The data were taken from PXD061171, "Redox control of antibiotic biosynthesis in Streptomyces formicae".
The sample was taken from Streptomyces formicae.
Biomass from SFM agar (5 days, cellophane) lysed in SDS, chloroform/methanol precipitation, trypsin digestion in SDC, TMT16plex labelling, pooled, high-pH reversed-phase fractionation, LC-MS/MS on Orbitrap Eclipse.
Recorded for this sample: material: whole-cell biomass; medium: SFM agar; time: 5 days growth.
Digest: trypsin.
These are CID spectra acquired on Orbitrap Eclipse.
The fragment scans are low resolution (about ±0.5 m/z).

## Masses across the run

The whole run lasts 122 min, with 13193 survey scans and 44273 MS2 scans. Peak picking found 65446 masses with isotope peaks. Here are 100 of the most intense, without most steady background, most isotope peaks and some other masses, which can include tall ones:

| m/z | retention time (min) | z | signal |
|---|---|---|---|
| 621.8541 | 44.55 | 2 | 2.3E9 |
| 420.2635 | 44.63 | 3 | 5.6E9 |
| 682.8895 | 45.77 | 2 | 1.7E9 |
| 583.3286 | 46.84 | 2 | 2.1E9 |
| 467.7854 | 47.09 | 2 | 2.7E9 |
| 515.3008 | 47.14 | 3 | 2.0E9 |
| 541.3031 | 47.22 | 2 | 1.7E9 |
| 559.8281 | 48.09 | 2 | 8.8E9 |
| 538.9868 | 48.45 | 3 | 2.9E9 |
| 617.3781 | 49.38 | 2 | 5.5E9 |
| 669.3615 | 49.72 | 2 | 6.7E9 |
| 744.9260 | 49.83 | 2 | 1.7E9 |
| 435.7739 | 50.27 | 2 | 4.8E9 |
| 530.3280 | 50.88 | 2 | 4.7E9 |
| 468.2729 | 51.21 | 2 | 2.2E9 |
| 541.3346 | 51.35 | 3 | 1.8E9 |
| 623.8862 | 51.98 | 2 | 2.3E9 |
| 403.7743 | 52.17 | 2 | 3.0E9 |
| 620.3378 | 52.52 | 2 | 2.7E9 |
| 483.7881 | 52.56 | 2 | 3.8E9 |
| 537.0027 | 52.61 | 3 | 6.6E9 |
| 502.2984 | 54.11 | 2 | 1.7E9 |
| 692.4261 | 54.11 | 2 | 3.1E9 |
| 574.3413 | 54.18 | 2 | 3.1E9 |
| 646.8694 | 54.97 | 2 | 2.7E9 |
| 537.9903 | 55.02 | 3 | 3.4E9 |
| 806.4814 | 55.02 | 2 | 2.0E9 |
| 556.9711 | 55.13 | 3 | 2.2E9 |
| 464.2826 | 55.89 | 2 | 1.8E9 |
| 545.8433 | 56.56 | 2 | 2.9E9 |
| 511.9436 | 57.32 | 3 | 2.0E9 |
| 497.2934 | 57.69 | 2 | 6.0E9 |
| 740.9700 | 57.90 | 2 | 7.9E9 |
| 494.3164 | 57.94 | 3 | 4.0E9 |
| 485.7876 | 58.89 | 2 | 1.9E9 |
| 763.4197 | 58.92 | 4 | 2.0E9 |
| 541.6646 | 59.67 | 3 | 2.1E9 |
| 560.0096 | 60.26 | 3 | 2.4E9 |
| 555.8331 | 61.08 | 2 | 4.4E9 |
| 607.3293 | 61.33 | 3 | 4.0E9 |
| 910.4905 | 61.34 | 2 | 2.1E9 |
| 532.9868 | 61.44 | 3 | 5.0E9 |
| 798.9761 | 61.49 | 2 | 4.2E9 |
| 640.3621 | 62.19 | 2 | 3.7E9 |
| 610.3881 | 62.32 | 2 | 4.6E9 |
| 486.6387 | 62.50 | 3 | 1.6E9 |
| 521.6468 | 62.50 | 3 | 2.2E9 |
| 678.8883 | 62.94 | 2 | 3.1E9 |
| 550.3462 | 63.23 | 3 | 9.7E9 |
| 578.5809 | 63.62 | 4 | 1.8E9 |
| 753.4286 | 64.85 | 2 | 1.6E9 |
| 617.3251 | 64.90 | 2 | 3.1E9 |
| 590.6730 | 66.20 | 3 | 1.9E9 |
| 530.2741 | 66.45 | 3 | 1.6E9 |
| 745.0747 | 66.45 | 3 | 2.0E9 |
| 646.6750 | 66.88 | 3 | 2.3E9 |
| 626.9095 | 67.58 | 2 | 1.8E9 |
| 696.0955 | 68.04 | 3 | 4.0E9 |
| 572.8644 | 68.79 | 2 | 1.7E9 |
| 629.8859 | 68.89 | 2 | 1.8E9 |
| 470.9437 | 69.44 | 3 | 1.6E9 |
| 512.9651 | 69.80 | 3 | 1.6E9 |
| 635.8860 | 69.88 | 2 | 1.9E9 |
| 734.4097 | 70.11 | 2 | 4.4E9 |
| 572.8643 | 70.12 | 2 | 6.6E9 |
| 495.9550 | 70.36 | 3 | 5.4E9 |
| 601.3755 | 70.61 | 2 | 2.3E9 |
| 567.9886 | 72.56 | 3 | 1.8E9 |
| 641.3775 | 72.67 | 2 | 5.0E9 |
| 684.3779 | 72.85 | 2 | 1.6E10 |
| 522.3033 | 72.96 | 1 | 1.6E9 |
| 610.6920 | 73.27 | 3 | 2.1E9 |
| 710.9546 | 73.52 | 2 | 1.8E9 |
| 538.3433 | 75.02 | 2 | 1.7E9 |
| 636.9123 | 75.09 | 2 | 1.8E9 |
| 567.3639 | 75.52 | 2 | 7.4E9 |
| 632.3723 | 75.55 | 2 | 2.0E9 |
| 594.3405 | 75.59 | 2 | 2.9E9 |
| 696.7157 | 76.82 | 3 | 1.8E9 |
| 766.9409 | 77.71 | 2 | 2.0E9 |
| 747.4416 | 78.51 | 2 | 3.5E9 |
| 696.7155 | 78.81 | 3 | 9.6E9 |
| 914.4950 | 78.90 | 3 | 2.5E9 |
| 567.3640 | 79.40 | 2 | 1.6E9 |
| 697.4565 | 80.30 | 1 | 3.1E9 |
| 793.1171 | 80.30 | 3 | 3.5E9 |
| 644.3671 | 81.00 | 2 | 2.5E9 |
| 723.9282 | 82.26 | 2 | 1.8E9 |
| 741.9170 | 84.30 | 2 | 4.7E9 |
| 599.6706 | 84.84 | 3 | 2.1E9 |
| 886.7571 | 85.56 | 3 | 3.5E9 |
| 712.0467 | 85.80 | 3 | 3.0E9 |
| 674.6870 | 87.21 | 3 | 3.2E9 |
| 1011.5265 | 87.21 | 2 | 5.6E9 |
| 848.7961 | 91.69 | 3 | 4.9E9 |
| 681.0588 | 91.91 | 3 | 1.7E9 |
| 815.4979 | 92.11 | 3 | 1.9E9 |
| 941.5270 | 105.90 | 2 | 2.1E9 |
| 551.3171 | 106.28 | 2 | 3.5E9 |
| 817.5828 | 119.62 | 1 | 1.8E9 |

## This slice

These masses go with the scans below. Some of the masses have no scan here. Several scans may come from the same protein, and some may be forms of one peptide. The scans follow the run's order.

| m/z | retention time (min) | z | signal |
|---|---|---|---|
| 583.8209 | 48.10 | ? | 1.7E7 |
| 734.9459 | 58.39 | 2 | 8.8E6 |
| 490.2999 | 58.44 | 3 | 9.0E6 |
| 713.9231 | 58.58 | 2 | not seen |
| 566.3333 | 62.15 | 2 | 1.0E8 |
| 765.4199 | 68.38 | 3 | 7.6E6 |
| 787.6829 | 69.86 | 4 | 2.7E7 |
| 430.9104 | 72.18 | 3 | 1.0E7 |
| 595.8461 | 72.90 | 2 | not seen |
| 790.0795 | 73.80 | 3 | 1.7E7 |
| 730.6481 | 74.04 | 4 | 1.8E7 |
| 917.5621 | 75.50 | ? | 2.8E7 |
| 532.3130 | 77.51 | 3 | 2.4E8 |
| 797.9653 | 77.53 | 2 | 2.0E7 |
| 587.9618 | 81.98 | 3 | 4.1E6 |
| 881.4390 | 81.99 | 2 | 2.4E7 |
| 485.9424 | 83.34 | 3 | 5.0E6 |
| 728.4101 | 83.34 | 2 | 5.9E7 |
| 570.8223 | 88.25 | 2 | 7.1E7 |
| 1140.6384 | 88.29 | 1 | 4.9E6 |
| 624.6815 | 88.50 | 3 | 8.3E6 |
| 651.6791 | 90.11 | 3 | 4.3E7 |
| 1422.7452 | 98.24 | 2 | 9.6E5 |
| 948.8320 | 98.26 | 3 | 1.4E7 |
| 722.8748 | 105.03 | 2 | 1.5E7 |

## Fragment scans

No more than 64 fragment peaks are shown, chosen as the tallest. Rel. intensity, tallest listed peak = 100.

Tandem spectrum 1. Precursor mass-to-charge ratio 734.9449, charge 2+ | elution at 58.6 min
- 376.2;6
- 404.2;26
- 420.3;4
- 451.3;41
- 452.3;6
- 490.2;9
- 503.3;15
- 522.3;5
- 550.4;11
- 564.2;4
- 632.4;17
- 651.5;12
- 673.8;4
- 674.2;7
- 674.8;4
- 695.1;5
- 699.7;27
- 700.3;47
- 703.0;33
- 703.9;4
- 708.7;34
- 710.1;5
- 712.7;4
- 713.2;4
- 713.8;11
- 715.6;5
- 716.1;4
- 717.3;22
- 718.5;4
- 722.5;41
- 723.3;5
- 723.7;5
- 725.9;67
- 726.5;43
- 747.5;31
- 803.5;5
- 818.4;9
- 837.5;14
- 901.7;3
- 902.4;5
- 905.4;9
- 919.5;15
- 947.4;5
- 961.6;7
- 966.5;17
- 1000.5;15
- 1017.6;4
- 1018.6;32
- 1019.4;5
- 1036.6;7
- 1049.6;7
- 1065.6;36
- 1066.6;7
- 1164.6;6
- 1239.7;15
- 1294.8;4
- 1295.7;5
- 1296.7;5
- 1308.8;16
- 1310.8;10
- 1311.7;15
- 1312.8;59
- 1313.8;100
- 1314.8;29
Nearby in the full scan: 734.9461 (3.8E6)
Peak identities:
  451.3 y1
  550.4 y2
  651.5 y3
  722.5 y4
  837.5 y5
  966.5 y6
  1065.6 y7
  404.2 b1
  503.3 b2
  632.4 b3
  747.5 b4
  818.4 b5
  919.5 b6
  1018.6 b7
  1000.5 b7-H2O
  376.2 a1
  725.9 prec-H2O(2+)
  452.3 y1 isotope
  723.3 y4 isotope
  1019.4 b7 isotope
  1066.6 y7 isotope
Proposed sequence: (+304.21)-VVEDATVK(+304.21)
Probability: 0.99
Protein: FAD-binding protein (KY5_6674, A0A291QJE3)

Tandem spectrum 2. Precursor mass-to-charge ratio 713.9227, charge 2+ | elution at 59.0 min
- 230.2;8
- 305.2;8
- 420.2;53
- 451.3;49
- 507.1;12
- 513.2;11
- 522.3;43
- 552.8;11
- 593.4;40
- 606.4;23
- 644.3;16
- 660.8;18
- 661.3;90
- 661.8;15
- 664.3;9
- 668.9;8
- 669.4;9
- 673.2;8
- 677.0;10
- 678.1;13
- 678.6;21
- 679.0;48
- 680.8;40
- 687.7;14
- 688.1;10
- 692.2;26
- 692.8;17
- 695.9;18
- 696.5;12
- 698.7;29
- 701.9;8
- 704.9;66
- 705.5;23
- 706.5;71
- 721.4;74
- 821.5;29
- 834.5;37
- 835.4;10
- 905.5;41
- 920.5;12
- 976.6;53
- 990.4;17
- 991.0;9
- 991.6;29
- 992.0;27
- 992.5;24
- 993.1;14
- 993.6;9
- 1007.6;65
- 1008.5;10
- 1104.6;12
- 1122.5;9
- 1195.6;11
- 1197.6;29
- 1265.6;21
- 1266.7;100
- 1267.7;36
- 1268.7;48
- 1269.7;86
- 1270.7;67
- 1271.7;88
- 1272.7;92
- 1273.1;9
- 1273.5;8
Peak identities: none made
Proposed sequence: not identified

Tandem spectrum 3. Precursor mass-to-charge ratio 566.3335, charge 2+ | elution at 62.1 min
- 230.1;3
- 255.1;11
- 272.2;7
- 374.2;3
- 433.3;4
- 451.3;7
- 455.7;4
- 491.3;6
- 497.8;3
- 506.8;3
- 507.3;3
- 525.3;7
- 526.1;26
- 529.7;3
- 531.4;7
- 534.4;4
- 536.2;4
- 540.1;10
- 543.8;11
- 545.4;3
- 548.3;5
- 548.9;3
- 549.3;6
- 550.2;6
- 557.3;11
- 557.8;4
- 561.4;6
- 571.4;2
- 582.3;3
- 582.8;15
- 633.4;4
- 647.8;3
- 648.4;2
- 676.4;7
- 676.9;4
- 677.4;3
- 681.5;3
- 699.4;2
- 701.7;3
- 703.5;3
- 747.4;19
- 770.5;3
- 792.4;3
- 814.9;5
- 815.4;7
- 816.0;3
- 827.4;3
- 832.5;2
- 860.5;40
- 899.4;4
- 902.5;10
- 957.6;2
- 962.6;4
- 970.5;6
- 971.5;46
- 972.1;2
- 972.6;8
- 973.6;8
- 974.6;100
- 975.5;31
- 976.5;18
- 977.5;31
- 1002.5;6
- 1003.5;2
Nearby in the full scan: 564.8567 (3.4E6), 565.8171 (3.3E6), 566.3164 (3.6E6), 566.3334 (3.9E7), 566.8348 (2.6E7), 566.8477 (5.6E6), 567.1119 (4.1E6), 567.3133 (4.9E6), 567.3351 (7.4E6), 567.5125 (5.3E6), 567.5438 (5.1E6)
Peak identities:
  272.2 y2
  571.4 y4
  699.4 y5
  770.5 y6
  433.3 b2
  561.4 b3
  747.4 b4
  860.5 b5
  957.6 b6
  255.1 y2-NH3
  557.3 prec-H2O(2+)
Proposed sequence: (+304.21)-GAQWIPR
Probability: 0.50
Lower-ranked matches: (+304.21)-GAQWLPR, 0.50
The I/L forms fit the peaks equally well.
Protein: FUSC family protein (J4032_11455, A0ABY3WKD4)

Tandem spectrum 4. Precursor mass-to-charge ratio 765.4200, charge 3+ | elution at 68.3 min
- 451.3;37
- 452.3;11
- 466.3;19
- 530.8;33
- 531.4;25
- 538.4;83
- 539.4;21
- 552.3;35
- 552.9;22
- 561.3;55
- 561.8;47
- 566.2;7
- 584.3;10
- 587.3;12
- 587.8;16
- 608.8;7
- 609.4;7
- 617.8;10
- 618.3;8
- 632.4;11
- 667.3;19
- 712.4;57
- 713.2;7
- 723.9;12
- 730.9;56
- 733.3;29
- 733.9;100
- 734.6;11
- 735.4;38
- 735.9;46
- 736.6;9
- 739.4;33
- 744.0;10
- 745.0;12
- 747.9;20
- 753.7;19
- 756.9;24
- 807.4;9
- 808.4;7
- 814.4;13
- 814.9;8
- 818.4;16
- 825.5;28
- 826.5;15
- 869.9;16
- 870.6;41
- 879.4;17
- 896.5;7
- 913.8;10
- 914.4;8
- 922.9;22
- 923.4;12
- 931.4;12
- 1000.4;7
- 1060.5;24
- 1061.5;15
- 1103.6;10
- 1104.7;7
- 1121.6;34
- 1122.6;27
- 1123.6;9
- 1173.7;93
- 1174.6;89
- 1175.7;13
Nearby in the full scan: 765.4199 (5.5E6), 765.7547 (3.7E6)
Peak identities:
  451.3 y1
  538.4 y2
  667.3 y3
  825.5 y5
  896.5 y6
  1121.6 y8
  561.3 y8(2+)
  617.8 y9(2+)
  632.4 b4
  818.4 b6
  931.4 b7
  1060.5 b8
  530.8 b8(2+)
  1173.7 b9
  587.8 b9(2+)
  735.4 b12(2+)
  814.4 b14(2+)
  922.9 b16(2+)
  608.8 y9-H2O(2+)
  452.3 y1 isotope
  539.4 y2 isotope
  826.5 y5 isotope
  1061.5 b8 isotope
  1122.6 y8 isotope
Proposed sequence: (+304.21)-NGGVGEIELPQAGTESK(+304.21)
Probability: 0.99
Protein: Putative protease (KY5_5256, A0A291QFL8)

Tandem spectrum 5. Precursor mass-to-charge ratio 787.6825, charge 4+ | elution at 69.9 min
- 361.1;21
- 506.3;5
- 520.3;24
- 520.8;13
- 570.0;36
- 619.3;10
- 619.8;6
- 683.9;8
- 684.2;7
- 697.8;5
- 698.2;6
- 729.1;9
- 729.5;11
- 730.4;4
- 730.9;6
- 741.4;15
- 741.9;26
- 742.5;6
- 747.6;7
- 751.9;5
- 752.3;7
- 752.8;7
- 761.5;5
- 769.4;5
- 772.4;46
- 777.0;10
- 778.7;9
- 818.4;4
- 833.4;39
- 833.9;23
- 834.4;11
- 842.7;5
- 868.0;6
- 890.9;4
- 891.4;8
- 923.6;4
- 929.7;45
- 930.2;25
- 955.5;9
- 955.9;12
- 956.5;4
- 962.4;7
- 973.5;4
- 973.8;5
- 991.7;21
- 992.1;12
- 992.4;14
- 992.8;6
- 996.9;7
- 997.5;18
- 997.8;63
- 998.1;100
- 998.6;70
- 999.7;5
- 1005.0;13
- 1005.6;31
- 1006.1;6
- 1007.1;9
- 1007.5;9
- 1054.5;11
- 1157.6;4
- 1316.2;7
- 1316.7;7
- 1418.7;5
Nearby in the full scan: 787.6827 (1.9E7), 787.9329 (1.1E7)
Peak identities:
  361.1 y3
  833.4 y7
  962.4 y8
  747.6 y10(2+)
  833.9 y12(2+)
  890.9 y13(2+)
  955.9 y14(2+)
  1005.0 y15(2+)
  1054.5 y16(2+)
  520.3 b7(2+)
  570.0 b8(2+)
  619.3 b9(2+)
  683.9 b10(2+)
  741.9 b11(2+)
  777.0 b12(2+)
  729.5 b15(3+)
  1157.6 b16(2+)
  772.4 b16(3+)
  929.7 b20(3+)
  991.7 b22(3+)
  818.4 b13-H2O(2+)
  868.0 b14-H2O(2+)
Proposed sequence: (+304.21)-ARELGAHVVEDATVK(+304.21)EPLFDGER as its M+1 isotope
Probability: 0.99
Protein: FAD-binding protein (KY5_6674, A0A291QJE3)

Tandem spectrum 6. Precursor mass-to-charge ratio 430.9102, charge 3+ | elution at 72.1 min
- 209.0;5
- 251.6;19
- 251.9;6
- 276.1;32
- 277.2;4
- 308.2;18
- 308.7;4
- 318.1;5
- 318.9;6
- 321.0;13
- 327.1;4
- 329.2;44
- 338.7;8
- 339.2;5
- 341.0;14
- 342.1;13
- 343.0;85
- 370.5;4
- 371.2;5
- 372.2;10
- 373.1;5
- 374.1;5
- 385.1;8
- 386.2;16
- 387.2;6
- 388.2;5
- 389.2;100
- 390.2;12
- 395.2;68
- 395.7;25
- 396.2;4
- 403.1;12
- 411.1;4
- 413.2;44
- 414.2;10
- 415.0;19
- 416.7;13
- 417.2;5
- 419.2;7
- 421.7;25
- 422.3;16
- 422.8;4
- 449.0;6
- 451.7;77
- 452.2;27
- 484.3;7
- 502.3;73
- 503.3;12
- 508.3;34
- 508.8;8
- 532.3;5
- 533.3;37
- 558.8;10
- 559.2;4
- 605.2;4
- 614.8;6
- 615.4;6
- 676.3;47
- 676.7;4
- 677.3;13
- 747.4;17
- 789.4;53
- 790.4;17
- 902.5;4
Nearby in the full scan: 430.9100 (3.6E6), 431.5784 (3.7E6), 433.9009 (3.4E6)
Peak identities:
  276.1 y2
  389.2 y3
  502.3 y4
  251.6 y4(2+)
  615.4 y5
  308.2 y5(2+)
  532.3 y9(2+)
  605.2 b5
  676.3 b6
  338.7 b6(2+)
  789.4 b7
  395.2 b7(2+)
  902.5 b8
  451.7 b8(2+)
  508.3 b9(2+)
  371.2 y3-H2O
  372.2 y3-NH3
  484.3 y4-H2O
  386.2 b7-H2O(2+)
  558.8 b10(2+) or y10-H2O(2+)
  390.2 y3 isotope
  503.3 y4 isotope
  790.4 b7 isotope
Proposed sequence: RADFDALLLTR
Probability: 0.99
Protein: FAD-binding protein (KY5_6674, A0A291QJE3)

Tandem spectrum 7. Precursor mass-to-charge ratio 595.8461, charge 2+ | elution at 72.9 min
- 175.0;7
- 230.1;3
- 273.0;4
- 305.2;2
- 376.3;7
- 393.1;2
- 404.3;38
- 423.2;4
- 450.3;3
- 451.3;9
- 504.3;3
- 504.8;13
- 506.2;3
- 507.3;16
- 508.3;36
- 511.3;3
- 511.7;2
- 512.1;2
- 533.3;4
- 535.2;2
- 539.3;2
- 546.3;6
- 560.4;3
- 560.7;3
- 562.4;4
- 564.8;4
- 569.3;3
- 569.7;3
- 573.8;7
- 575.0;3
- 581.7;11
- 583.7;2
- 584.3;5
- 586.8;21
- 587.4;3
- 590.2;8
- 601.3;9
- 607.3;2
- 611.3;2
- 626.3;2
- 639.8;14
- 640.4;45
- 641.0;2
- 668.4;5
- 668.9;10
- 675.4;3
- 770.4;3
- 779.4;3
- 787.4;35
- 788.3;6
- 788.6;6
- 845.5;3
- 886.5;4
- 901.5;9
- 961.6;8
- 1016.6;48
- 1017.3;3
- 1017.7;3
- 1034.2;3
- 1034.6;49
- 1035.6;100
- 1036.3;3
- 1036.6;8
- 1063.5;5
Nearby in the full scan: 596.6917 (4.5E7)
Peak identities:
  175.0 y1
  504.3 y4
  601.3 y5
  787.4 y6
  404.3 b1
  590.2 b2
  901.5 b5
  1016.6 b6
  273.0 y2-NH3
  584.3 y5-NH3
  376.3 a1
  562.4 a2
  586.8 prec-H2O(2+)
Proposed sequence: (+304.21)-VWPTLDR
Probability: 0.99
Protein: FAD-binding protein (KY5_6674, A0A291QJE3)

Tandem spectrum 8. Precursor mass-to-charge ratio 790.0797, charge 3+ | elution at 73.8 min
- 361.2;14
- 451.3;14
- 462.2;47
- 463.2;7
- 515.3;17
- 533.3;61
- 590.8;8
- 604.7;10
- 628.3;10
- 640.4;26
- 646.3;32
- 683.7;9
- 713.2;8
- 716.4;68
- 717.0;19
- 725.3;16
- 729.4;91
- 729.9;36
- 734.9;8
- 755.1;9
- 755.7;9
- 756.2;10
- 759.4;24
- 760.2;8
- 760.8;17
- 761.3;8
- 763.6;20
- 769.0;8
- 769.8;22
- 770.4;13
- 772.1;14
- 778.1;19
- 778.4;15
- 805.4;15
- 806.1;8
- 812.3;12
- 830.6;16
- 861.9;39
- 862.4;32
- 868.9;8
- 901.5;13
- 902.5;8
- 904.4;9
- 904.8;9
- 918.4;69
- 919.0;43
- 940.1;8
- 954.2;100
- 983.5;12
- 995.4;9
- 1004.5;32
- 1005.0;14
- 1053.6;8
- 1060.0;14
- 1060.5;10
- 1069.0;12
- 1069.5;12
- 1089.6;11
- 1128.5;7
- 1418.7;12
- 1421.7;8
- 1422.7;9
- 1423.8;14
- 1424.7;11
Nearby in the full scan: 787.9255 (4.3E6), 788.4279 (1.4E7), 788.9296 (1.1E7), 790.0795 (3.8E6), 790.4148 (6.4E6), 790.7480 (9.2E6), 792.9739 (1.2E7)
Peak identities:
  361.2 y3
  462.2 y4
  533.3 y5
  646.3 y6
  759.4 y7
  830.6 y8
  901.5 y9
  451.3 y9(2+)
  1089.6 y11
  515.3 b4
  812.3 b7
  983.5 b10
  604.7 b13(2+)
  640.4 b14(2+)
  683.7 b15(2+)
  805.4 b18(2+)
  861.9 b19(2+)
  918.4 b20(2+)
  954.2 b21(2+)
  1004.5 b22(2+)
  1069.0 b23(2+)
  868.9 y20-H2O(2+)
  725.3 b16-H2O(2+)
  760.8 b17-H2O(2+)
  1060.0 b23-H2O(2+)
  769.8 b17(2+) or y18-H2O(2+)
  463.2 y4 isotope
  760.2 y7 isotope
  902.5 y9 isotope
Proposed sequence: HYDVVVVGGGPAGASTAALLATEGR
Probability: 0.99
Protein: FAD-binding protein (KY5_6674, A0A291QJE3)

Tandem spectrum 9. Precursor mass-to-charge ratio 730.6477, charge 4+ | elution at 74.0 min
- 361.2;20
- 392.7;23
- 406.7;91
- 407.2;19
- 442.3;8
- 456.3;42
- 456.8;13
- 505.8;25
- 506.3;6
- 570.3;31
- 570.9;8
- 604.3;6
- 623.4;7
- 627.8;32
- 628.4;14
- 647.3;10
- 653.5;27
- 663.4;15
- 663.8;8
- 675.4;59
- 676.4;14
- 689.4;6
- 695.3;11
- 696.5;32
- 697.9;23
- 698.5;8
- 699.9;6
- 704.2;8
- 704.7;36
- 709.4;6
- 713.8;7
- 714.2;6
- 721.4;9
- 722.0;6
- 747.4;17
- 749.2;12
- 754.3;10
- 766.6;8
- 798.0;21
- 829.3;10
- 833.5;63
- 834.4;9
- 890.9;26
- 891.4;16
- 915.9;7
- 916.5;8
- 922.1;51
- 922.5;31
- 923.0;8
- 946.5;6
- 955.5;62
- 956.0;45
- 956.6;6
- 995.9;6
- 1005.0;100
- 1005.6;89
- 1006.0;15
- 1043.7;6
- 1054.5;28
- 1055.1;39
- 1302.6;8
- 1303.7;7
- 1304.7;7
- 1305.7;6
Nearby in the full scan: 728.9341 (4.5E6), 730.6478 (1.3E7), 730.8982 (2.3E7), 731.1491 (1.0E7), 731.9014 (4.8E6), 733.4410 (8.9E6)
Peak identities:
  361.2 y3
  623.4 y5
  747.4 y10(2+)
  798.0 y11(2+)
  890.9 y13(2+)
  955.5 y14(2+)
  1005.0 y15(2+)
  1054.5 y16(2+)
  749.2 y17(3+)
  604.3 b3
  675.4 b4
  406.7 b5(2+)
  456.3 b6(2+)
  505.8 b7(2+)
  570.3 b8(2+)
  627.8 b9(2+)
  663.4 b10(2+)
  713.8 b11(2+)
  653.5 b13(3+)
  696.5 b14(3+)
  946.5 y14-H2O(2+)
  754.3 b12-H2O(2+)
  833.5 y7 or y12(2+)
  676.4 b4 isotope
Proposed sequence: (+304.21)-ELGAHVVEDATVK(+304.21)EPLFDGER
Probability: 0.99
Protein: FAD-binding protein (KY5_6674, A0A291QJE3)

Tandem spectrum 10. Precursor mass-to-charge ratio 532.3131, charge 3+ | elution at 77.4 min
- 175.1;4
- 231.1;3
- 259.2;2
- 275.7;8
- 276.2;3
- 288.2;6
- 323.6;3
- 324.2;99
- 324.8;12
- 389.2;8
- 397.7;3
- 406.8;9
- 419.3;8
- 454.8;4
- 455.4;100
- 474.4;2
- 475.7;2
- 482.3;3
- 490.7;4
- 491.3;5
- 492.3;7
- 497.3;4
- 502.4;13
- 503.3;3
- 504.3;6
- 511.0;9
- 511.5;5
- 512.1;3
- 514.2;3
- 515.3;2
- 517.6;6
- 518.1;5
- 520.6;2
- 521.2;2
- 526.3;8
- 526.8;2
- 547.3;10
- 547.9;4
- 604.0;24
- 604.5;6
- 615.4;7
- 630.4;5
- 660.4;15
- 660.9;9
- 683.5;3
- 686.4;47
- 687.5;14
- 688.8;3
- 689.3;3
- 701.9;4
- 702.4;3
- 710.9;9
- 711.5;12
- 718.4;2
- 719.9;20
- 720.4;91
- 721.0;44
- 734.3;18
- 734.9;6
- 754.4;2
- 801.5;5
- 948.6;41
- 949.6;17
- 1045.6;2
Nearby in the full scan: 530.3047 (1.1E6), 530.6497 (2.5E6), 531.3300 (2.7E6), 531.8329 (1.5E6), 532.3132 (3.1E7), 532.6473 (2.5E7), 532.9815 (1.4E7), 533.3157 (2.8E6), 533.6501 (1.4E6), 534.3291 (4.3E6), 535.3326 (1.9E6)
Against scan 6, this peptide measures about 304.21 Da heavier. The peaks in common include that scan's y2, y3, y4 and y5. Shifted by that mass, divided by the ion's charge: scan 6's b7(2+) to 547.3, b8(2+) to 604.0, b9(2+) to 660.4.
Peak identities:
  175.1 y1
  276.2 y2
  389.2 y3
  502.4 y4
  615.4 y5
  686.4 y6
  801.5 y7
  948.6 y8
  231.1 b1(2+)
  324.2 b3(2+)
  397.7 b4(2+)
  455.4 b5(2+)
  547.3 b7(2+)
  604.0 b8(2+)
  660.4 b9(2+)
  710.9 b10(2+)
  259.2 y2-NH3
  630.4 b3-NH3
  504.3 a2
  503.3 y4 isotope
  687.5 y6 isotope
  949.6 y8 isotope
Proposed sequence: (+304.21)-RADFDALLLTR
Probability: 0.99
Protein: FAD-binding protein (KY5_6674, A0A291QJE3)

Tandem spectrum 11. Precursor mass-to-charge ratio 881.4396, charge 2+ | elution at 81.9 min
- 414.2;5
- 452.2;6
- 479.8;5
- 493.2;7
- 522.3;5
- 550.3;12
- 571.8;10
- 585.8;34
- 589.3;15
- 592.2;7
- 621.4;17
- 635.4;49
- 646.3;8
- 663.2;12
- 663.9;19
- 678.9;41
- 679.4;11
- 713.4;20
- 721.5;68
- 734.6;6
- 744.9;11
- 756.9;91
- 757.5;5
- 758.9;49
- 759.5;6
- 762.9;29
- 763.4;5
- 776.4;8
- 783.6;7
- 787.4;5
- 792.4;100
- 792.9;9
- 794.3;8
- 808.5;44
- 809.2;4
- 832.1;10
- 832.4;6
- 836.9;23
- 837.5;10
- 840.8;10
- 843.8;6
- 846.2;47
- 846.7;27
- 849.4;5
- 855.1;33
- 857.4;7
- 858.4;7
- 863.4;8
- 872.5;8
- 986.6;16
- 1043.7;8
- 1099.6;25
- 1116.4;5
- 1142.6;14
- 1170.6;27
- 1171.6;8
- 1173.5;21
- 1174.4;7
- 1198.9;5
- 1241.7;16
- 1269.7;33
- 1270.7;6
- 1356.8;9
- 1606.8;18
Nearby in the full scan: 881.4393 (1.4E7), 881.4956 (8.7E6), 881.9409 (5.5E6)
Peak identities:
  493.2 y5
  592.2 y6
  663.2 y7
  776.4 y8
  1116.4 y11
  1173.5 y12
  452.2 b1
  589.3 b2
  646.3 b3
  986.6 b6
  1099.6 b7
  550.3 b7(2+)
  1170.6 b8
  585.8 b8(2+)
  1269.7 b9
  635.4 b9(2+)
  663.9 b10(2+)
  721.5 b11(2+)
  756.9 b12(2+)
  792.4 b13(2+)
  1142.6 a8
  1241.7 a9
  872.5 prec-H2O(2+)
  1171.6 b8 isotope
  1174.4 y12 isotope
  1270.7 b9 isotope
Proposed sequence: (+304.21)-FHGPGWLAVGDAAC(+57.02)
Probability: 0.99
Protein: FAD-binding protein (KY5_6674, A0A291QJE3)

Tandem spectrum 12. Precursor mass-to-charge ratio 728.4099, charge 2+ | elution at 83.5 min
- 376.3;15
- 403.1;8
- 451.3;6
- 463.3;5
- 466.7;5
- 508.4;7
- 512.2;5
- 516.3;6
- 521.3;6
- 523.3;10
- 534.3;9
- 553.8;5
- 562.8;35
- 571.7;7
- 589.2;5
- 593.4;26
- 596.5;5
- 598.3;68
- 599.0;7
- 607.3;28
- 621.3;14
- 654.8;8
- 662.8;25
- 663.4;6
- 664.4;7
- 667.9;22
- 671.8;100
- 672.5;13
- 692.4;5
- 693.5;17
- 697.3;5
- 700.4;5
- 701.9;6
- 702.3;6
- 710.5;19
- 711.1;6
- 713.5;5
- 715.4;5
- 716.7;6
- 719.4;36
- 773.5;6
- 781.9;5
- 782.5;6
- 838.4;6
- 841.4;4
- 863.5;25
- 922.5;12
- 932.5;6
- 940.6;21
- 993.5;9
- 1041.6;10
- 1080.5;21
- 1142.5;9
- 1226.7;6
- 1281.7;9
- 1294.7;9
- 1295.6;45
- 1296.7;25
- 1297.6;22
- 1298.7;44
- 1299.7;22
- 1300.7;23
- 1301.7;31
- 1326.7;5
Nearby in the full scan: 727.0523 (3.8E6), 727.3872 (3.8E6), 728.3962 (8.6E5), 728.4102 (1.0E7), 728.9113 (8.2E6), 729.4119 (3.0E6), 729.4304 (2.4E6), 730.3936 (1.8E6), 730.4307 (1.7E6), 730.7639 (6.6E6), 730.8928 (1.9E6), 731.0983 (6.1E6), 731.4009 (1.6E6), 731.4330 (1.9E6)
Peak identities:
  593.4 y5
  922.5 y8
  993.5 y9
  1080.5 y10
  376.3 b1
  463.3 b2
  534.3 b3
  621.3 b4
  863.5 b6
  1281.7 b10
  516.3 b3-H2O
  932.5 b7-H2O
  719.4 prec-H2O(2+)
Proposed sequence: (+304.21)-ASASIESLFAR
Probability: 0.99
Protein: Polysaccharide chain length determinant N-terminal domain-containing protein (KY5_0163c, A0A291Q0G5)

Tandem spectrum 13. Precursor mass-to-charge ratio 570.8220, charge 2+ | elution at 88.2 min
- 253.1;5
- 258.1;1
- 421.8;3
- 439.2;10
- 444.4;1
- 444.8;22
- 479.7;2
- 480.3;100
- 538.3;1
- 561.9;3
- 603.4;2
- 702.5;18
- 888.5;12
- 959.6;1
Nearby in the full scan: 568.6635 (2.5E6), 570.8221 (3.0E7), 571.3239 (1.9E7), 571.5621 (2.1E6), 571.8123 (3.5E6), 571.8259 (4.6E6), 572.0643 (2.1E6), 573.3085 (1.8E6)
Peak identities:
  253.1 y2
  439.2 y3
  538.3 y4
  603.4 b3
  702.5 b4
  888.5 b5
  959.6 b6
  561.9 prec-H2O(2+)
Proposed sequence: (+304.21)-NIAVWAY
Probability: 0.99
Protein: FAD-binding protein (KY5_6674, A0A291QJE3)

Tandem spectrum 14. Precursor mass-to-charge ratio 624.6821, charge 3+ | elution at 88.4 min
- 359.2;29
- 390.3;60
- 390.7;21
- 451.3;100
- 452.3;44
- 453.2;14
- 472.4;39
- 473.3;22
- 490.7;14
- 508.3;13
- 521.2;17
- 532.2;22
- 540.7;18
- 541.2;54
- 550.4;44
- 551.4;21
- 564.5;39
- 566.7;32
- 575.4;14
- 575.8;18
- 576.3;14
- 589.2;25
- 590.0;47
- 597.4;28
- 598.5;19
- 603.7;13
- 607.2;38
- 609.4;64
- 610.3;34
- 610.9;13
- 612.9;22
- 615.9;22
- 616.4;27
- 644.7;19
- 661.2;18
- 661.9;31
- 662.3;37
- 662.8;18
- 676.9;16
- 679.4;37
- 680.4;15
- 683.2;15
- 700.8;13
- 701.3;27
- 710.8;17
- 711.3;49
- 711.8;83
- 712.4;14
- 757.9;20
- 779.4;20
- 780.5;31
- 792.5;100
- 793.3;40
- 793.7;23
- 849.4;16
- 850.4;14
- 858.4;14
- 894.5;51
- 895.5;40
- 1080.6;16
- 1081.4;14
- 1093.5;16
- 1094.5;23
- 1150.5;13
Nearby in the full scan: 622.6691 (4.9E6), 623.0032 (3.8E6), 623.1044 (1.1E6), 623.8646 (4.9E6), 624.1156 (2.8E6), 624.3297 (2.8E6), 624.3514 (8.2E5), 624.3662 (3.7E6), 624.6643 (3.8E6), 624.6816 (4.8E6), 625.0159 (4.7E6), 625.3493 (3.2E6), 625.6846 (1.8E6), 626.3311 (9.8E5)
Peak identities:
  359.2 y3
  472.4 y4
  609.4 y5
  779.4 y7
  390.3 y7(2+)
  894.5 y8
  1080.6 y9
  541.2 y9(2+)
  597.4 y10(2+)
  451.3 y12(3+)
  521.2 b2
  679.4 b4
  792.5 b5
  1093.5 b7
  575.8 b8(2+)
  700.8 b10(2+)
  849.4 b13(2+)
  550.4 a3
  610.3 y5 isotope
  680.4 b4 isotope
Proposed sequence: (+304.21)-TDGTLWDGLHIALR
Probability: 0.99
Protein: Polysaccharide chain length determinant N-terminal domain-containing protein (KY5_0163c, A0A291Q0G5)

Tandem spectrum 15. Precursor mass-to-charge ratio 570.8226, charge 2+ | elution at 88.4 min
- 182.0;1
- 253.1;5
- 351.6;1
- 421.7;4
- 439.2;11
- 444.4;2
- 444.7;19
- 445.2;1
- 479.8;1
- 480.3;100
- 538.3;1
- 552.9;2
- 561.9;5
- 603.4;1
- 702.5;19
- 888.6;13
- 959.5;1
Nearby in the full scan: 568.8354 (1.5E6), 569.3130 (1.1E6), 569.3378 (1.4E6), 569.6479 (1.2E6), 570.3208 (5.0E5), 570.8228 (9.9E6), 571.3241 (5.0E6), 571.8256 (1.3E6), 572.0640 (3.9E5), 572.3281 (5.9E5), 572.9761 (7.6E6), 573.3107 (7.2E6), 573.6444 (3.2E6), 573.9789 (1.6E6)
Same precursor as scan 13 and at about the same time. Shared peaks include scan 13's b3, b4, b5, b6, y2 and y3.
Peak identities:
  182.0 y1
  253.1 y2
  439.2 y3
  603.4 b3
  702.5 b4
  888.6 b5
  959.5 b6
  561.9 prec-H2O(2+)
Proposed sequence: (+304.21)-NIAVWAY
Probability: 0.99
Protein: FAD-binding protein (KY5_6674, A0A291QJE3)

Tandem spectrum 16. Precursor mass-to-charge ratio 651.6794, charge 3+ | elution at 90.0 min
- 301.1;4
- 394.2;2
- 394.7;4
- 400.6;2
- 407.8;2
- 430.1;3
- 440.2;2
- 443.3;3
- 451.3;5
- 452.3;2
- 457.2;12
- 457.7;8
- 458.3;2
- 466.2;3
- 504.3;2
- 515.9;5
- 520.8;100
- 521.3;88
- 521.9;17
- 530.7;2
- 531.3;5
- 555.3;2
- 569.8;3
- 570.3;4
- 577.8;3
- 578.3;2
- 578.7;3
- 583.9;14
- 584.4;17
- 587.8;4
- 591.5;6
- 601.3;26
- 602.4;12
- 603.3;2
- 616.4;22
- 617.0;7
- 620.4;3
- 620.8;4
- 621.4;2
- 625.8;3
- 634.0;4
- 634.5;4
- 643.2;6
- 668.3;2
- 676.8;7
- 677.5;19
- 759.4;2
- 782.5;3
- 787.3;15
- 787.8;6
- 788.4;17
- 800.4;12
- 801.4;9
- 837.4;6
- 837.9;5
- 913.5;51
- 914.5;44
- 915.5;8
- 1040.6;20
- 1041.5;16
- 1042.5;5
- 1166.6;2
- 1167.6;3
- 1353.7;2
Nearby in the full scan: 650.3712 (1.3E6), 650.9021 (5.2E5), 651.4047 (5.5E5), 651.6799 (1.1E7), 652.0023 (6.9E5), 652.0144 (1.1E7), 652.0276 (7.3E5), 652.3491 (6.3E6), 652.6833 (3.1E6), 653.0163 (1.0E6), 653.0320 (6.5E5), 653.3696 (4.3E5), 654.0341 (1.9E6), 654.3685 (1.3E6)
Against scan 7, the neutral mass is about 762.34 Da heavier. Recurring here: that scan's y4, y5 and y6. Moved by the same mass: scan 7's b1 to 1166.6 (b11 here).
Peak identities:
  504.3 y4
  601.3 y5
  787.3 y6
  1040.6 y9
  520.8 y9(2+)
  634.0 y11(2+)
  800.4 b7
  913.5 b8
  457.2 b8(2+)
  1166.6 b11
  583.9 b11(2+)
  782.5 b7-H2O
  443.3 a4
  602.4 y5 isotope
  1041.5 y9 isotope
Proposed sequence: YHIGESLIPGVWPTLDR
Probability: 0.99
Protein: FAD-binding protein (KY5_6674, A0A291QJE3)

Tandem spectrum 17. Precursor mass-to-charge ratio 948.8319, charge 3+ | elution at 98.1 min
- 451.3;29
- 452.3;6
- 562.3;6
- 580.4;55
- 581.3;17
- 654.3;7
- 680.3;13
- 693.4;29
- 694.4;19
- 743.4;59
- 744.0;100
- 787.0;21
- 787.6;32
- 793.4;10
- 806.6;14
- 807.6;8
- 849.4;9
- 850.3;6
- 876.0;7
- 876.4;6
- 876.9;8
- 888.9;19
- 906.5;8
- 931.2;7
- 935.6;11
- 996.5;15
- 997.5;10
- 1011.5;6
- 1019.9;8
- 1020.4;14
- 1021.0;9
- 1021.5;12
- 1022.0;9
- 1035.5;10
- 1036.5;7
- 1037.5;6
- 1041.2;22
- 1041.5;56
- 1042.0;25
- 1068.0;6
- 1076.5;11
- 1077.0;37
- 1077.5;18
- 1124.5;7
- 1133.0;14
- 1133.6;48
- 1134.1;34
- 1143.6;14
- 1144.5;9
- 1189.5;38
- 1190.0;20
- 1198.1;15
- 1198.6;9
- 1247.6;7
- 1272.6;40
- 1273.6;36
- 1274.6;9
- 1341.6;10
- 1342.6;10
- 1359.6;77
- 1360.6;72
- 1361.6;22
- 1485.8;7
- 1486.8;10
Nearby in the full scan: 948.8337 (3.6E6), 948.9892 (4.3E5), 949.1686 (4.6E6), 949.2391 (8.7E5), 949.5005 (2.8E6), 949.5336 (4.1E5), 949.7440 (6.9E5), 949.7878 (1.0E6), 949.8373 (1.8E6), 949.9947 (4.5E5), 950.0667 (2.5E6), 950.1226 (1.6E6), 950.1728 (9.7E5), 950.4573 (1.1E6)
Peak identities:
  451.3 y1
  580.4 y2
  693.4 y3
  806.6 y4
  935.6 y5
  1485.8 y11
  743.4 y11(2+)
  787.0 y12(2+)
  849.4 b6
  996.5 b7
  1143.6 b8
  1272.6 b9
  1359.6 b10
  680.3 b10(2+)
  1020.4 b17(2+)
  1077.0 b18(2+)
  1133.6 b19(2+)
  1198.1 b20(2+)
  562.3 y2-H2O
  1341.6 b10-H2O
  452.3 y1 isotope
  581.3 y2 isotope
  807.6 y4 isotope
  850.3 b6 isotope
  997.5 b7 isotope
  1144.5 b8 isotope
  1273.6 b9 isotope
  1342.6 b10-H2O isotope
  1360.6 b10 isotope
Proposed sequence: (+304.21)-LSDGGDFFESPPEGGLELLEK(+304.21)
Probability: 0.99
Protein: FAD-binding protein (KY5_6674, A0A291QJE3)

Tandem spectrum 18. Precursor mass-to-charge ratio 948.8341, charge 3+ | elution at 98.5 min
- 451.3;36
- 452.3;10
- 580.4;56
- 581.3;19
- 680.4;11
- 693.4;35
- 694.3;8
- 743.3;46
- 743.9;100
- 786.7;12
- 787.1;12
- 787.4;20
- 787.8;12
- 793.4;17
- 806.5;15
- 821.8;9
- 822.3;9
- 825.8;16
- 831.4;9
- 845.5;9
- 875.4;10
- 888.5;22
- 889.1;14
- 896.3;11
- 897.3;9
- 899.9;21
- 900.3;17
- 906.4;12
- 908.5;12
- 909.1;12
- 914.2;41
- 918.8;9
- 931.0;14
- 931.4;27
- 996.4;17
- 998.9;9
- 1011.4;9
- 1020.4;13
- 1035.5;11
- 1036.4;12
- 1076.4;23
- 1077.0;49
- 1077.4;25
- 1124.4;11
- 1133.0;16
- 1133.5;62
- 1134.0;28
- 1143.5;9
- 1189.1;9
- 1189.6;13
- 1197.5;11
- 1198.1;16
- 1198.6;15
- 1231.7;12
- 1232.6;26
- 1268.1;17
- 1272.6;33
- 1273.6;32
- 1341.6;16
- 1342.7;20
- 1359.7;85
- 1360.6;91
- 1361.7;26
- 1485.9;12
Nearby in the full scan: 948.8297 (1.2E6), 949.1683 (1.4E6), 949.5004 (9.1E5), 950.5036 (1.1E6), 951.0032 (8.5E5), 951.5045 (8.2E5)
Same precursor as scan 17 and at about the same time. Recurring here: scan 17's b19(2+), b20(2+), y1, y2, y3, y4, y11 and y12(2+).
Peak identities:
  451.3 y1
  580.4 y2
  693.4 y3
  806.5 y4
  1485.9 y11
  743.9 y11(2+)
  787.1 y12(2+)
  996.4 b7
  1143.5 b8
  1272.6 b9
  1359.7 b10
  680.4 b10(2+)
  1077.0 b18(2+)
  1133.5 b19(2+)
  1198.1 b20(2+)
  452.3 y1 isotope
  581.3 y2 isotope
  694.3 y3 isotope
  1273.6 b9 isotope
  1360.6 b10 isotope
Proposed sequence: (+304.21)-LSDGGDFFESPPEGGLELLEK(+304.21)
Probability: 0.90
Protein: FAD-binding protein (KY5_6674, A0A291QJE3)

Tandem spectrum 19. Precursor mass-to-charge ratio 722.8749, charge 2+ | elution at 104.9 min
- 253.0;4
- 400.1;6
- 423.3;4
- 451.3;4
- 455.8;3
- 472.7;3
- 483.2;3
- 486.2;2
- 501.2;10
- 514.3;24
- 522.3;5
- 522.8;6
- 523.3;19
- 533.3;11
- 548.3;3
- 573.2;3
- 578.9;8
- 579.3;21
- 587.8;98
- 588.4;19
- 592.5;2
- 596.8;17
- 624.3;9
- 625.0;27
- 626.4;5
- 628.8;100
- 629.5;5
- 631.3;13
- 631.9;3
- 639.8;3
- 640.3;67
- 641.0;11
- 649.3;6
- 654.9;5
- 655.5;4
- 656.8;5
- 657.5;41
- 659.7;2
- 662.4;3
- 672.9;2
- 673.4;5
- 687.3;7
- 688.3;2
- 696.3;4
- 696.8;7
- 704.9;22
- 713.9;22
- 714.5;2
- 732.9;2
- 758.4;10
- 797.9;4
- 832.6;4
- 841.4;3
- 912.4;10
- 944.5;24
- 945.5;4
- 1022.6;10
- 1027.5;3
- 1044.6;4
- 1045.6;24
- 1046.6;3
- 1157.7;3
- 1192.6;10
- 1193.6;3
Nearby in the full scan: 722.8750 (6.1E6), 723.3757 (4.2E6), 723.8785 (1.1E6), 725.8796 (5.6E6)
Peak identities:
  253.0 y2
  400.1 y3
  501.2 y4
  687.3 y5
  912.4 y7
  533.3 b2
  758.4 b4
  944.5 b5
  1045.6 b6
  1192.6 b7
  483.2 y4-H2O
  1027.5 b6-H2O
  713.9 prec-H2O(2+)
  688.3 y5 isotope
  945.5 b5 isotope
  1046.6 b6 isotope
  1193.6 b7 isotope
Proposed sequence: (+304.21)-DLPQWTFSF
Probability: 0.85
Protein: FAD-binding protein (KY5_6674, A0A291QJE3)

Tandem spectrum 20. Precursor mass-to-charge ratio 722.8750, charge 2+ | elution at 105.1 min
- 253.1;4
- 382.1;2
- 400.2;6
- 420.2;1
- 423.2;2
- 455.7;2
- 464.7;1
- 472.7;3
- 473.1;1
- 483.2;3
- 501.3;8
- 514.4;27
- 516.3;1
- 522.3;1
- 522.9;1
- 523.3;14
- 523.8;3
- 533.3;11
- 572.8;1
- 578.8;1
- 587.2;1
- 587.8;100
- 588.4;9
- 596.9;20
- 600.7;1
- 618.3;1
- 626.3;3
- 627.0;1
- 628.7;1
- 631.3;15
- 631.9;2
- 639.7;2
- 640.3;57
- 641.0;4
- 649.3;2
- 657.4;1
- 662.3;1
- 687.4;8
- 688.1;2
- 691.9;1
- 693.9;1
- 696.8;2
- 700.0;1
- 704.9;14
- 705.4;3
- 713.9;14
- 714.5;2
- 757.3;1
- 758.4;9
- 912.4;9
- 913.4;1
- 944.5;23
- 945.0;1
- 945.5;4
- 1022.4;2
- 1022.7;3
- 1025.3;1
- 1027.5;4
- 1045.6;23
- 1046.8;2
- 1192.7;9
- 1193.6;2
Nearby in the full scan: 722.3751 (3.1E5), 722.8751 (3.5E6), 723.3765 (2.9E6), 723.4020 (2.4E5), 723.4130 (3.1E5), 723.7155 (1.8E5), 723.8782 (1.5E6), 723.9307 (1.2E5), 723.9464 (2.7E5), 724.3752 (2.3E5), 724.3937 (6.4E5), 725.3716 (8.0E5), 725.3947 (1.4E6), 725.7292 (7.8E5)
The same precursor as scan 19 and at about the same time. Shared peaks include that scan's b5, b6, b7, y2, y3, y4, y5 and y7.
Peak identities:
  253.1 y2
  400.2 y3
  501.3 y4
  687.4 y5
  912.4 y7
  533.3 b2
  758.4 b4
  944.5 b5
  1045.6 b6
  1192.7 b7
  483.2 y4-H2O
  1027.5 b6-H2O
  713.9 prec-H2O(2+)
  913.4 y7 isotope
  1193.6 b7 isotope
Proposed sequence: (+304.21)-DLPQWTFSF
Probability: 0.99
Protein: FAD-binding protein (KY5_6674, A0A291QJE3)

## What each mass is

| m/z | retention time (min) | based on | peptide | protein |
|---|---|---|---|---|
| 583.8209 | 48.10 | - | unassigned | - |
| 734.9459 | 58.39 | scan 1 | (+304.21)-VVEDATVK(+304.21) | FAD-binding protein (A0A291QJE3) |
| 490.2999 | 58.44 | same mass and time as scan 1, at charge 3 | (+304.21)-VVEDATVK(+304.21) | FAD-binding protein (A0A291QJE3) |
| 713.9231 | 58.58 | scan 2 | unassigned | - |
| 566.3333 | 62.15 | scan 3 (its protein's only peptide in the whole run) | (+304.21)-GAQWIPR (I or L uncertain) | FUSC family protein (A0ABY3WKD4) (rests on one peptide) |
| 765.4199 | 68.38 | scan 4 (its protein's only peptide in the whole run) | (+304.21)-NGGVGEIELPQAGTESK(+304.21) | Putative protease (A0A291QFL8) (rests on one peptide) |
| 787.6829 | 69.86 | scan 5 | (+304.21)-ARELGAHVVEDATVK(+304.21)EPLFDGER as its M+1 isotope | FAD-binding protein (A0A291QJE3) |
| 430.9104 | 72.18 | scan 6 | RADFDALLLTR | FAD-binding protein (A0A291QJE3) |
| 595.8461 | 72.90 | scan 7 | (+304.21)-VWPTLDR | FAD-binding protein (A0A291QJE3) |
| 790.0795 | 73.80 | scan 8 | HYDVVVVGGGPAGASTAALLATEGR | FAD-binding protein (A0A291QJE3) |
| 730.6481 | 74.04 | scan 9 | (+304.21)-ELGAHVVEDATVK(+304.21)EPLFDGER | FAD-binding protein (A0A291QJE3) |
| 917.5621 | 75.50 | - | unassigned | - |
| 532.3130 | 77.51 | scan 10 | (+304.21)-RADFDALLLTR | FAD-binding protein (A0A291QJE3) |
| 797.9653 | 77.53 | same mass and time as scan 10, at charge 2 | (+304.21)-RADFDALLLTR | FAD-binding protein (A0A291QJE3) |
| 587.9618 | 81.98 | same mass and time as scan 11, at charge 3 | (+304.21)-FHGPGWLAVGDAAC(+57.02) | FAD-binding protein (A0A291QJE3) |
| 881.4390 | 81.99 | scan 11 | (+304.21)-FHGPGWLAVGDAAC(+57.02) | FAD-binding protein (A0A291QJE3) |
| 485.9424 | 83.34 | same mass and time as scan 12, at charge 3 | (+304.21)-ASASIESLFAR | Polysaccharide chain length determinant N-terminal domain-containing protein (A0A291Q0G5) |
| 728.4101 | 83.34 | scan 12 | (+304.21)-ASASIESLFAR | Polysaccharide chain length determinant N-terminal domain-containing protein (A0A291Q0G5) |
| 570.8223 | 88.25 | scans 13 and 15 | (+304.21)-NIAVWAY | FAD-binding protein (A0A291QJE3) |
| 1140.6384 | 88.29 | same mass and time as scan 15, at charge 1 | (+304.21)-NIAVWAY | FAD-binding protein (A0A291QJE3) |
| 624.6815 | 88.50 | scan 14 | (+304.21)-TDGTLWDGLHIALR | Polysaccharide chain length determinant N-terminal domain-containing protein (A0A291Q0G5) |
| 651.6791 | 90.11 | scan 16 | YHIGESLIPGVWPTLDR | FAD-binding protein (A0A291QJE3) |
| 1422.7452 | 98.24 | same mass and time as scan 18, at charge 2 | (+304.21)-LSDGGDFFESPPEGGLELLEK(+304.21) | FAD-binding protein (A0A291QJE3) |
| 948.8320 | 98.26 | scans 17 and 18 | (+304.21)-LSDGGDFFESPPEGGLELLEK(+304.21) | FAD-binding protein (A0A291QJE3) |
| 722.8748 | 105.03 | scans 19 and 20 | (+304.21)-DLPQWTFSF | FAD-binding protein (A0A291QJE3) |

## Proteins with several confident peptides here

- Scans 1, 5, 6, 7, 8, 9, 10, 11, 13, 15, 16, 17, 18, 19 and 20: 11 peptides of FAD-binding protein (KY5_6674, A0A291QJE3). These scans cover residues 7-31, 44-60, 85-93, 107-140, 186-192, 285-298 and 394-414 of its 430 residues.
- Scans 12 and 14: 2 peptides of Polysaccharide chain length determinant N-terminal domain-containing protein (KY5_0163c, A0A291Q0G5). These scans cover residues 190-200 and 457-470 of its 505 residues.